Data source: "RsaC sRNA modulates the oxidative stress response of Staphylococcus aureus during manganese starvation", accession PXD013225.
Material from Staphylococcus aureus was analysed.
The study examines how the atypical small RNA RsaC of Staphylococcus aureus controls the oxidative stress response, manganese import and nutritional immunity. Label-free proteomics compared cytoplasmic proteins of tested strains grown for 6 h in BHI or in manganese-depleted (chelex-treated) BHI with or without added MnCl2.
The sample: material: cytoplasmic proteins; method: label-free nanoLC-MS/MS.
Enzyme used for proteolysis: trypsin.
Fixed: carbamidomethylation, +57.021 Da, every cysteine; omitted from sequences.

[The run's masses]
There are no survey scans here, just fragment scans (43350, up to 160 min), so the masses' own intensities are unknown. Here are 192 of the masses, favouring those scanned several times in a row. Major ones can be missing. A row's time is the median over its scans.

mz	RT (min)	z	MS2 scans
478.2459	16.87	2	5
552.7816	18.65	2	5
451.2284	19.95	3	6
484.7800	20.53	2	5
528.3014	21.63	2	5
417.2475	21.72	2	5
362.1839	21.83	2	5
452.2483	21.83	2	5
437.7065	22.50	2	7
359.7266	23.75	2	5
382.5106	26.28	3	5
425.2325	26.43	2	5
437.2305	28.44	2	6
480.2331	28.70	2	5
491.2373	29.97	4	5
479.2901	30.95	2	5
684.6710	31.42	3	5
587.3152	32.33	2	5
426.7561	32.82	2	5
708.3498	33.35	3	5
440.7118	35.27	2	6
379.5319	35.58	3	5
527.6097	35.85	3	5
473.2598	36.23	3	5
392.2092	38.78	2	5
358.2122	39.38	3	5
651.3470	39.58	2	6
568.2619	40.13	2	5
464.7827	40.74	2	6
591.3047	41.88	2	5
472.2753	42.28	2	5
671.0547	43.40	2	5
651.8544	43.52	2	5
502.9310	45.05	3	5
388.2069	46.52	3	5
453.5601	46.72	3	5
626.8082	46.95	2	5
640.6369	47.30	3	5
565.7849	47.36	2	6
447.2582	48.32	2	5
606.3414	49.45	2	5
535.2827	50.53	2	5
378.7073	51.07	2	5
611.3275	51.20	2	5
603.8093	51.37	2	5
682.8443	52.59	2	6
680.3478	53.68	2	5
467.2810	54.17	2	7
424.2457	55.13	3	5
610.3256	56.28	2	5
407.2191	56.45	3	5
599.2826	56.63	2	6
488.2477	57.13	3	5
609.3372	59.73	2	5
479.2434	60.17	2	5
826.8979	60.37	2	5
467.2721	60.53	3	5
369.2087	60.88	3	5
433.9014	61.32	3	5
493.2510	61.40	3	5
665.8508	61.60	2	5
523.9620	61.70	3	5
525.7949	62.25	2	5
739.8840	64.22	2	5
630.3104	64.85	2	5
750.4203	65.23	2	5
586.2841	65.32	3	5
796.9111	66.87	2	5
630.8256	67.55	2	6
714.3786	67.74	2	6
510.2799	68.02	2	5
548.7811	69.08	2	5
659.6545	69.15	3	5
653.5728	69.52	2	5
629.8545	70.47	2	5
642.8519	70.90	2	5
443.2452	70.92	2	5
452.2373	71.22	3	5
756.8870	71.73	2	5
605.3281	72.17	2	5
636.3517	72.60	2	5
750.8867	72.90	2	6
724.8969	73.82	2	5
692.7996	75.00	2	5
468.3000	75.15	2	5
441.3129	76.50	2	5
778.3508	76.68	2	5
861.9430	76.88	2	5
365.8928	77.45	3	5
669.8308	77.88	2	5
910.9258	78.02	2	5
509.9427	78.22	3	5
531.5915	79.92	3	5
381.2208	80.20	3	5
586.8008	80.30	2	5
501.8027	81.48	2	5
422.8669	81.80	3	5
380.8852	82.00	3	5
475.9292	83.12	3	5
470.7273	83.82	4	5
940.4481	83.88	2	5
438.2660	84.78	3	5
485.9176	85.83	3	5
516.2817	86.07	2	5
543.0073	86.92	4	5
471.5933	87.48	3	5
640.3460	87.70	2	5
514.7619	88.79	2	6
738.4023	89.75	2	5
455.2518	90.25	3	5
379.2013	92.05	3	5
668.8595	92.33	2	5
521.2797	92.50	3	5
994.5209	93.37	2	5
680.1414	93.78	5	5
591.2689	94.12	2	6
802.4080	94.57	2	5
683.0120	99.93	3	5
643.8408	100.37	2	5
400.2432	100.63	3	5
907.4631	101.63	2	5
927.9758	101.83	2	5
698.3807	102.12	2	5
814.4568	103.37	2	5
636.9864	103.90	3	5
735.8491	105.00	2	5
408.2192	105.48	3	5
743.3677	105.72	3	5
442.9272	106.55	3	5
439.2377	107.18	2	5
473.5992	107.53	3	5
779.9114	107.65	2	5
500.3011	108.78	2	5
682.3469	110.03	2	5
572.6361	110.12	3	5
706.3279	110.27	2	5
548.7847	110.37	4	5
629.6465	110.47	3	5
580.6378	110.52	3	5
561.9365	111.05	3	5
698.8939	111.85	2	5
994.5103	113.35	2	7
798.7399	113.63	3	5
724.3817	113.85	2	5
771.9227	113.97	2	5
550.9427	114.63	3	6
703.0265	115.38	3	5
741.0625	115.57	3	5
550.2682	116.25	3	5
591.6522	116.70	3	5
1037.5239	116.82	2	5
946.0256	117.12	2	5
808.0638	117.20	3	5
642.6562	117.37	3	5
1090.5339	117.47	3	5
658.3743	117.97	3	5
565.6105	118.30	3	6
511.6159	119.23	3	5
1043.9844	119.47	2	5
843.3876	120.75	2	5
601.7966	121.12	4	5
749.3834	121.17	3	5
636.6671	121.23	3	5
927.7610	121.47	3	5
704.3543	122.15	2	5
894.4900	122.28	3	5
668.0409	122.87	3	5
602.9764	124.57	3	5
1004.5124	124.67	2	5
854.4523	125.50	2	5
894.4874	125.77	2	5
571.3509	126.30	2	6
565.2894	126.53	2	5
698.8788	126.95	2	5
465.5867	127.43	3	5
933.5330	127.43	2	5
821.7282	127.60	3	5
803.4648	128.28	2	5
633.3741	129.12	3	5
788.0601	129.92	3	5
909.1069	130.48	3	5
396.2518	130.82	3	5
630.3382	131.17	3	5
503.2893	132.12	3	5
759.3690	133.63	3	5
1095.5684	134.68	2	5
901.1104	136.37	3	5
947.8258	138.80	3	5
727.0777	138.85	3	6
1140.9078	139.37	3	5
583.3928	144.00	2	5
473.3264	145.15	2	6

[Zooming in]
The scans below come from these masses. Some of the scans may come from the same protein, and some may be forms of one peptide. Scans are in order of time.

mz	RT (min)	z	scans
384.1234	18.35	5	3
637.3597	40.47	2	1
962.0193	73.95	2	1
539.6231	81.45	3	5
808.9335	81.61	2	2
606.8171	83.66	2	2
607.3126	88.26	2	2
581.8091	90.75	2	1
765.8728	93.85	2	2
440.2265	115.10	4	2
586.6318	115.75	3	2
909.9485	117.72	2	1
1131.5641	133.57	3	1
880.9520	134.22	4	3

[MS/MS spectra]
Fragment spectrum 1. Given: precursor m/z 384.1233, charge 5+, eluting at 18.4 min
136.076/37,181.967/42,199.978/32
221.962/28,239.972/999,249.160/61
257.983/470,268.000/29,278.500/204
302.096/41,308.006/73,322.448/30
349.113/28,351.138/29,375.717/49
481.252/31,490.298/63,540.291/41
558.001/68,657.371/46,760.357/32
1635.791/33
Ions assigned: no ion series assigned
Putative IDs: unassigned

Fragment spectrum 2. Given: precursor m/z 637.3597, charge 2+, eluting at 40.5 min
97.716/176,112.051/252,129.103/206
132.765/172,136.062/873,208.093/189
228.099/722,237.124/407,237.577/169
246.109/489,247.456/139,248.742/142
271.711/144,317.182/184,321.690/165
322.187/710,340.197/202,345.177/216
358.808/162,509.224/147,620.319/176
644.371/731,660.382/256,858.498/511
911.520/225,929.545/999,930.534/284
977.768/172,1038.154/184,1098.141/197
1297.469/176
Ions assigned:
- y6, 644.371
- y8, 858.498
- y9, 929.545
- b3, 246.109
- b4, 345.177
- y1-H2O, 129.103
- y9-H2O, 911.520
- b3-H2O, 228.099
- a4, 317.182
- internal PNK, 340.197
Putative IDs:
- SSAVATLPNKGTK (confidence 0.90)
Source protein: Lipase 1 (lip1, P65288)

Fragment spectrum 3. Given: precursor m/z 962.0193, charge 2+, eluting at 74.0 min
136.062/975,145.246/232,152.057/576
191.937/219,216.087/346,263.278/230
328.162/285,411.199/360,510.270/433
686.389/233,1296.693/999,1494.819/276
Ions assigned:
- y12, 1296.693
- y14, 1494.819
- b3, 328.162
- b4-H2O, 411.199
- b5-H2O, 510.270
Putative IDs:
- NNVTVVPNSNINKVEPGK (confidence 0.60)
Source protein: Type II NADH:quinone oxidoreductase (yutJ, W8TN11), if the peptide is right

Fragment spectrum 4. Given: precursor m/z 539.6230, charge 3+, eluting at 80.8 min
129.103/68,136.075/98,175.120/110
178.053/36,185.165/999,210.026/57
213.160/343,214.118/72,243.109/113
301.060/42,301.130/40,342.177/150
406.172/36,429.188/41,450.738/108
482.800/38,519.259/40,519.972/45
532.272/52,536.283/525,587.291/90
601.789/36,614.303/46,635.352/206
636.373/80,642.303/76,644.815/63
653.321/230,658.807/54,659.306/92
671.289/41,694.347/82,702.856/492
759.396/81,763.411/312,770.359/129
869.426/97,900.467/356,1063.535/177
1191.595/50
Ions assigned:
- y1, 175.120
- y4, 536.283
- y5, 635.352
- y6, 763.411
- y7, 900.467
- y7^2+, 450.738
- y8, 1063.535
- y8^2+, 532.272
- y9, 1191.595
- y10^2+, 653.321
- y11^2+, 702.856
- y12^2+, 759.396
- b2, 213.160
- y4-NH3, 519.259
- y9-H2O^2+, 587.291
- y10-NH3^2+, 644.815
- y11-NH3^2+, 694.347
- a2, 185.165
- internal VN, 214.118
- internal NQ, 243.109
- internal YH, 301.130
- internal VNQ, 342.177
- internal NQY, 406.172
- internal QYH, 429.188
- imm. Y, 136.075
Putative IDs:
- VIVNQYHQVPTYR (confidence 0.99)
Source protein: Type II NADH:quinone oxidoreductase (yutJ, W8TN11)

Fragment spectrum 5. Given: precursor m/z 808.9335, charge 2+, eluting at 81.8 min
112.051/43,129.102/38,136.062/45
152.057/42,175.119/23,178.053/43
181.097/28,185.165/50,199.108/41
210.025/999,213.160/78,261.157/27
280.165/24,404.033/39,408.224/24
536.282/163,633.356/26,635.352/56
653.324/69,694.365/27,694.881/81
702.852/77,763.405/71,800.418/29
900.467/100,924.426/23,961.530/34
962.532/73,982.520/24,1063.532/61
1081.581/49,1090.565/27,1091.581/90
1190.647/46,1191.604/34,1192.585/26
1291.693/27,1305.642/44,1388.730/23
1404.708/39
The same neutral mass as scan 4, in a different charge state. The peaks in common include that scan's y4, y5, y6, y7, y8, y9, y10^2+ and y11^2+.
Ions assigned:
- y1, 175.119
- y4, 536.282
- y5, 635.352
- y6, 763.405
- y7, 900.467
- y8, 1063.532
- y9, 1191.604
- y10, 1305.642
- y10^2+, 653.324
- y11, 1404.708
- y11^2+, 702.852
- b2, 213.160
- b8, 982.520
- b9, 1081.581
- a2, 185.165
- parent-NH3^2+, 800.418
Putative IDs:
- VIVNQYHQVPTYR (confidence 0.99)
Source protein: Type II NADH:quinone oxidoreductase (yutJ, W8TN11)

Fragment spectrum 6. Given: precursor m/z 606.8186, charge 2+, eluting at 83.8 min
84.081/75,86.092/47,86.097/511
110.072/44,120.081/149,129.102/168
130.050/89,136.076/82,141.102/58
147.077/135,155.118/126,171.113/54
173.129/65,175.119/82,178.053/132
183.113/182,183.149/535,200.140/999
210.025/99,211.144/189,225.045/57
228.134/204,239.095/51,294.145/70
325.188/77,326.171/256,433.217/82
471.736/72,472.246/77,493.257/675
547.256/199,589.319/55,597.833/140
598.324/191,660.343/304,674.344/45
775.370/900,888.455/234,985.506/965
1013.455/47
Ions assigned:
- y1, 175.119
- y4, 433.217
- y5, 547.256
- y6, 660.343
- y7, 775.370
- y8, 888.455
- y9, 985.506
- y9^2+, 493.257
- b2, 228.134
- b3, 325.188
- a2, 200.140
- internal LP-CO, 183.149
- internal LP, 211.144
- internal PID, 326.171
- imm. L/I, 86.097
Putative IDs:
- NLPIDINSNGR (confidence 0.99)
Source protein: Type II NADH:quinone oxidoreductase (yutJ, W8TN11)

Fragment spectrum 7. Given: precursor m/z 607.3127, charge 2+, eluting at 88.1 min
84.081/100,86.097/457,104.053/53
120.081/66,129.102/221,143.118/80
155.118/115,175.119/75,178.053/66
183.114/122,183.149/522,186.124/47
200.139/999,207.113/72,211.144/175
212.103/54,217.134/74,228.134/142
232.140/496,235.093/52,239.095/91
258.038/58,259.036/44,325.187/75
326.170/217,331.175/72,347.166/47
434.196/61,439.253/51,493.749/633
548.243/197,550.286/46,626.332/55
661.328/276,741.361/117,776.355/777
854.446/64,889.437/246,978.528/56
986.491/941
Relative to scan 6, the neutral mass is about 0.99 Da heavier. Recurring here: that scan's b2, b3 and y1. Shifted by that mass: that scan's y4 to 434.196, y5 to 548.243, y6 to 661.328, y7 to 776.355, y8 to 889.437.
Ions assigned:
- y1, 175.119
- y2, 232.140
- y3, 347.166
- y4, 434.196
- y5, 548.243
- y6, 661.328
- y7, 776.355
- y8, 889.437
- y9, 986.491
- y9^2+, 493.749
- y10^2+, 550.286
- b2, 228.134
- b3, 325.187
- a2, 200.139
- internal LP-CO, 183.149
- internal LP, 211.144
- internal PID, 326.170
- internal LPID, 439.253
- imm. L/I, 86.097
Putative IDs:
- NLPIDINSN(+0.98)GR (confidence 0.99)
Source protein: Type II NADH:quinone oxidoreductase (yutJ, W8TN11)

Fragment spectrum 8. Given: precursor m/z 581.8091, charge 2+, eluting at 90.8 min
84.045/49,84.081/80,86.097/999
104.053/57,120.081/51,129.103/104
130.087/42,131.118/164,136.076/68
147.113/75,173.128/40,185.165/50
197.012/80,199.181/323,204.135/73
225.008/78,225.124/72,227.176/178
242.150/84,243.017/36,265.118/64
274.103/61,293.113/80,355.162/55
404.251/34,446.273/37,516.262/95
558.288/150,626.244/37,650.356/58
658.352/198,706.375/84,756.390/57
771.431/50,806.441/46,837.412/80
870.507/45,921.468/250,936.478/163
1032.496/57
Ions assigned:
- y4, 446.273
- y6, 658.352
- y7, 771.431
- y8, 870.507
- b2, 293.113
- a2, 265.118
- imm. E-H2O, 84.045
- imm. L/I, 86.097
- imm. Y, 136.076
Putative IDs:
- EYVLPDAVTR (confidence 0.90)
Source protein: 3'-5' exonuclease DinG (dinG, Q99U34)

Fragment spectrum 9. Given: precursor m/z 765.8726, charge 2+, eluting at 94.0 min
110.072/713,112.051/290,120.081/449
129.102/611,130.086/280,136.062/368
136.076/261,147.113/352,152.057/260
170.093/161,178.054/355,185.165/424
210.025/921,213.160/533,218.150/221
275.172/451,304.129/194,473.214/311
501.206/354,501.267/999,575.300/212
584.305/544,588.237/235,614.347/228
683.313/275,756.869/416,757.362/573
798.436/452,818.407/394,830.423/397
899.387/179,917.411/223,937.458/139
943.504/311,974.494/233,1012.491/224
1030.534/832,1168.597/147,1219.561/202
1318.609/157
Ions assigned:
- y1, 147.113
- y2, 218.150
- y3, 275.172
- y5, 501.267
- y6, 614.347
- y8, 830.423
- y9, 943.504
- y10, 1030.534
- y11^2+, 584.305
- b4, 501.206
- b5, 588.237
- b8, 917.411
- y1-H2O, 129.102
- y1-NH3, 130.086
- y11-H2O^2+, 575.300
- b6-H2O, 683.313
- b8-H2O, 899.387
- b9-H2O, 1012.491
- a4, 473.214
- parent-H2O^2+, 756.869
- parent-NH3^2+, 757.362
- imm. H, 110.072
- imm. F, 120.081
Putative IDs:
- DTFHSISELPEGAK (confidence 0.99)
Source protein: Type II NADH:quinone oxidoreductase (yutJ, W8TN11)

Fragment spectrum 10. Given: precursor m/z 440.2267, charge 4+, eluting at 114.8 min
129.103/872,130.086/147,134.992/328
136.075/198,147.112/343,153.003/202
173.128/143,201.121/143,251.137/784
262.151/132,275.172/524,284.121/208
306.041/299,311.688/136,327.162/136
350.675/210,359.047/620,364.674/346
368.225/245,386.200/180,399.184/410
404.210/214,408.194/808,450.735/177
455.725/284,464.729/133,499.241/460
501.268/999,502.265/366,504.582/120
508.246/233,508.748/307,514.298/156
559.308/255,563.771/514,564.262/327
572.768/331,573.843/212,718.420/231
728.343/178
Relative to scan 9, this peptide measures about 227.15 Da heavier. Recurring here: that scan's y1, y3 and y5. Shifted by that mass: that scan's b4 to 728.343 (b6 here).
Ions assigned:
- y1, 147.112
- y3, 275.172
- y4, 404.210
- y5, 501.268
- y5^2+, 251.137
- b6, 728.343
- b6^2+, 364.674
- b7^2+, 408.194
- b8^2+, 464.729
- b9^2+, 508.246
- b10^2+, 572.768
- y1-H2O, 129.103
- y1-NH3, 130.086
- y2-NH3, 201.121
- y4-H2O, 386.200
- b7-H2O^2+, 399.184
- b8-H2O^2+, 455.725
- b9-H2O^2+, 499.241
- b10-H2O^2+, 563.771
- b10-NH3^2+, 564.262
- internal PEG, 284.121
Putative IDs:
- ARDTFHSISELPEGAK (confidence 0.99)
Source protein: Type II NADH:quinone oxidoreductase (yutJ, W8TN11)

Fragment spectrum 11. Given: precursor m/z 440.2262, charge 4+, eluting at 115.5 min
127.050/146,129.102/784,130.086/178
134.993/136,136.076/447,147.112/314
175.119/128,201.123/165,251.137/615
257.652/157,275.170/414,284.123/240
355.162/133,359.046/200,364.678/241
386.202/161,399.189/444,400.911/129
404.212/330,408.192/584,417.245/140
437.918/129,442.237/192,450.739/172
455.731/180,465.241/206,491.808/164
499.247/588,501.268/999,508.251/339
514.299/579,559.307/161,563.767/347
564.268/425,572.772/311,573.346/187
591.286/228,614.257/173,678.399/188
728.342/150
The same precursor as scan 10. The peaks in common include scan 10's b7^2+, b9^2+, b10^2+, y1, y3, y4, y5 and y5^2+.
Ions assigned:
- y1, 147.112
- y3, 275.170
- y4, 404.212
- y5, 501.268
- y5^2+, 251.137
- b5, 591.286
- b6, 728.342
- b6^2+, 364.678
- b7^2+, 408.192
- b9^2+, 508.251
- b10^2+, 572.772
- y1-H2O, 129.102
- y1-NH3, 130.086
- y2-NH3, 201.123
- y4-H2O, 386.202
- b7-H2O^2+, 399.189
- b8-H2O^2+, 455.731
- b9-H2O^2+, 499.247
- b10-H2O^2+, 563.767
- internal PEG, 284.123
- internal PEGA, 355.162
- b10-H2O^2+ isotope, 564.268
Putative IDs:
- ARDTFHSISELPEGAK (confidence 0.99)
Source protein: Type II NADH:quinone oxidoreductase (yutJ, W8TN11)

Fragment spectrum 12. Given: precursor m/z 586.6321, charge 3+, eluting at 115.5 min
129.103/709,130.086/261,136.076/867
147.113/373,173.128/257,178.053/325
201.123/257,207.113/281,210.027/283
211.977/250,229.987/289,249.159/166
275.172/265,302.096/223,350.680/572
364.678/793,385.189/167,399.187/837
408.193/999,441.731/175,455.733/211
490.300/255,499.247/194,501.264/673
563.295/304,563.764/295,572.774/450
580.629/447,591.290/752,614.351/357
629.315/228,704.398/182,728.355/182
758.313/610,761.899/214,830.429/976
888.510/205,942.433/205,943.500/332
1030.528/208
Same neutral mass as scan 11, in a different charge state and at about the same time. Recurring here: that scan's b5, b6^2+, b7^2+, b10^2+, y1, y3 and y5.
Ions assigned:
- y1, 147.113
- y3, 275.172
- y5, 501.264
- y6, 614.351
- y8, 830.429
- b5, 591.290
- b6^2+, 364.678
- b7^2+, 408.193
- b10^2+, 572.774
- b11^2+, 629.315
- y1-H2O, 129.103
- y1-NH3, 130.086
- y2-NH3, 201.123
- b7-H2O^2+, 399.187
- b8-H2O^2+, 455.733
- b9-H2O^2+, 499.247
- b10-H2O^2+, 563.764
- a5, 563.295
- parent-H2O^3+, 580.629
Putative IDs:
- ARDTFHSISELPEGAK (confidence 0.99)
Source protein: Type II NADH:quinone oxidoreductase (yutJ, W8TN11)

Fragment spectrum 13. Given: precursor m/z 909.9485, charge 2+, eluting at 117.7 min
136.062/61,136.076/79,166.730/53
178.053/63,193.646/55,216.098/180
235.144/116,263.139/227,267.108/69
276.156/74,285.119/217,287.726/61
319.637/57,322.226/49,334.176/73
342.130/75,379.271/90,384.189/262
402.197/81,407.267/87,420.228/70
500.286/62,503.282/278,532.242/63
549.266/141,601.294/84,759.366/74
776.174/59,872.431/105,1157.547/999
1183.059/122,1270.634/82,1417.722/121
Ions assigned:
- y4, 601.294
- y6, 759.366
- y10, 1157.547
- y11, 1270.634
- b2, 216.098
- b4, 402.197
- b5, 549.266
- b3-H2O, 285.119
- b4-H2O, 384.189
- b5-NH3, 532.242
- internal SVF, 334.176
- imm. Y, 136.076
Putative IDs:
- NTSVFIPSDVASYQYK (confidence 0.90)
Source protein: 3'-5' exonuclease DinG (dinG, Q99U34)

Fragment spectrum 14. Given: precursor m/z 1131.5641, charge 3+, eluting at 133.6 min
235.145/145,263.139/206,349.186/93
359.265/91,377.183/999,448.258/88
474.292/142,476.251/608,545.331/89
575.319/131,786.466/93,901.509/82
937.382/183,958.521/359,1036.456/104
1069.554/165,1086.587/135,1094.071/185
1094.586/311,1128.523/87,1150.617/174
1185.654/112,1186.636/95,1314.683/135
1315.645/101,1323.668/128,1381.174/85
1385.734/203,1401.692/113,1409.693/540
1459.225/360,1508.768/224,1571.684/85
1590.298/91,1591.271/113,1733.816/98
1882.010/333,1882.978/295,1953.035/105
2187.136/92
Ions assigned:
- y3, 359.265
- y4, 474.292
- y5, 545.331
- y7, 786.466
- y8, 901.509
- y9, 958.521
- y10, 1086.587
- y11, 1185.654
- y12, 1314.683
- y13, 1385.734
- y18, 1882.010
- y19, 1953.035
- y21, 2187.136
- y21^2+, 1094.071
- y22^2+, 1150.617
- y25^2+, 1323.668
- y26^2+, 1381.174
- y27^2+, 1409.693
- y28^2+, 1459.225
- y29^2+, 1508.768
- y30^2+, 1590.298
- b3, 377.183
- b4, 476.251
- b5, 575.319
- y10-NH3, 1069.554
- a3, 349.186
- a4, 448.258
- internal VY-CO, 235.145
- internal VY, 263.139
Putative IDs:
- NVYVVGDCADLPHAPSAQLAEVQGDQIADVLK (confidence 0.99)
Source protein: Type II NADH:quinone oxidoreductase (yutJ, W8TN11)

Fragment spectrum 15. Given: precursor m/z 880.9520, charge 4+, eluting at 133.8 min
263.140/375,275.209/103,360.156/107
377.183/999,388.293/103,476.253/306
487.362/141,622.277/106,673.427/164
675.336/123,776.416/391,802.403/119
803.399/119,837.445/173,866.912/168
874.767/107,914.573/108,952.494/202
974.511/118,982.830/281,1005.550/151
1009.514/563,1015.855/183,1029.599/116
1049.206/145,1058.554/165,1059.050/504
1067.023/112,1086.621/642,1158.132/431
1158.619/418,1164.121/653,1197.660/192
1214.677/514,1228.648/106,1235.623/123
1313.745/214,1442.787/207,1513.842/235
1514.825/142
Compared with scan 14, this peptide measures about 128.11 Da heavier. Recurring here: scan 14's b3 and b4. Moved by the same mass: that scan's y3 to 487.362 (y4 here), y5 to 673.427 (y6 here), y7 to 914.573 (y8 here), y8 to 1029.599 (y9 here), y9 to 1086.621 (y10 here).
Ions assigned:
- y2, 275.209
- y3, 388.293
- y4, 487.362
- y6, 673.427
- y8, 914.573
- y9, 1029.599
- y10, 1086.621
- y11, 1214.677
- y12, 1313.745
- y13, 1442.787
- y14, 1513.842
- y19^2+, 1005.550
- y22^2+, 1158.132
- y28^3+, 982.830
- y29^3+, 1015.855
- b3, 377.183
- b4, 476.253
- y11-NH3, 1197.660
- b3-NH3, 360.156
- internal VY, 263.140
Putative IDs:
- NVYVVGDCADLPHAPSAQLAEVQGDQIADVLKK (confidence 0.99)
Source protein: Type II NADH:quinone oxidoreductase (yutJ, W8TN11)

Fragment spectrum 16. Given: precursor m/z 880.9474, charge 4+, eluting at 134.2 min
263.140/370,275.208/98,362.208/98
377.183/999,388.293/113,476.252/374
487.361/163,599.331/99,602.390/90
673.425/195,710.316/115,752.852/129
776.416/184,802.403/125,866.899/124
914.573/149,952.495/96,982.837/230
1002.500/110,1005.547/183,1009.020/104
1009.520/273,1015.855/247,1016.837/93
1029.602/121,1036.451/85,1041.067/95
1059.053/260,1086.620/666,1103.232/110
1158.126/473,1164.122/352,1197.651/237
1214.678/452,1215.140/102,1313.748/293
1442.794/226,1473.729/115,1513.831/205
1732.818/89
Same precursor as scan 15 and at about the same time. Recurring here: that scan's y11, y12, y13, y14, y19^2+, y22^2+, y28^3+ and y29^3+.
Ions assigned:
- y2, 275.208
- y3, 388.293
- y4, 487.361
- y5, 602.390
- y6, 673.425
- y8, 914.573
- y9, 1029.602
- y10, 1086.620
- y11, 1214.678
- y12, 1313.748
- y13, 1442.794
- y14, 1513.831
- y19^2+, 1005.547
- y20^2+, 1041.067
- y22^2+, 1158.126
- y28^2+, 1473.729
- y28^3+, 982.837
- y29^3+, 1015.855
- y31^3+, 1103.232
- b3, 377.183
- b4, 476.252
- y11-NH3, 1197.651
- y11-NH3^2+, 599.331
- internal VY, 263.140
- internal VYV, 362.208
Putative IDs:
- NVYVVGDCADLPHAPSAQLAEVQGDQIADVLKK (confidence 0.99)
Source protein: Type II NADH:quinone oxidoreductase (yutJ, W8TN11)

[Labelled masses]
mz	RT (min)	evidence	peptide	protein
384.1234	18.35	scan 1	not assigned	-
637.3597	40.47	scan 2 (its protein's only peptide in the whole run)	SSAVATLPNKGTK	lip1 (rests on one peptide)
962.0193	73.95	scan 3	NNVTVVPNSNINKVEPGK (uncertain)	yutJ, if the peptide is right
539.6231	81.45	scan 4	VIVNQYHQVPTYR	yutJ
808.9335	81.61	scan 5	VIVNQYHQVPTYR	yutJ
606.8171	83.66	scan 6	NLPIDINSNGR	yutJ
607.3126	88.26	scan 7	NLPIDINSN(+0.98)GR	yutJ
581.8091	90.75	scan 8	EYVLPDAVTR	dinG
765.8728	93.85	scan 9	DTFHSISELPEGAK	yutJ
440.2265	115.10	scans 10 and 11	ARDTFHSISELPEGAK	yutJ
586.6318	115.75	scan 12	ARDTFHSISELPEGAK	yutJ
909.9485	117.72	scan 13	NTSVFIPSDVASYQYK	dinG
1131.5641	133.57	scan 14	NVYVVGDCADLPHAPSAQLAEVQGDQIADVLK	yutJ
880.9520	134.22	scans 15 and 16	NVYVVGDCADLPHAPSAQLAEVQGDQIADVLKK	yutJ

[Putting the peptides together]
- Scans 4, 5, 6, 7, 9, 10, 11, 12, 14, 15 and 16: 6 peptides of Type II NADH:quinone oxidoreductase (yutJ, W8TN11). These scans cover residues 127-142 and 240-296 of its 354 residues. Scan 3 may belong here too.
- Scans 8 and 13: 2 peptides of 3'-5' exonuclease DinG (dinG, Q99U34). These scans cover residues 687-702 and 825-834 of its 897 residues.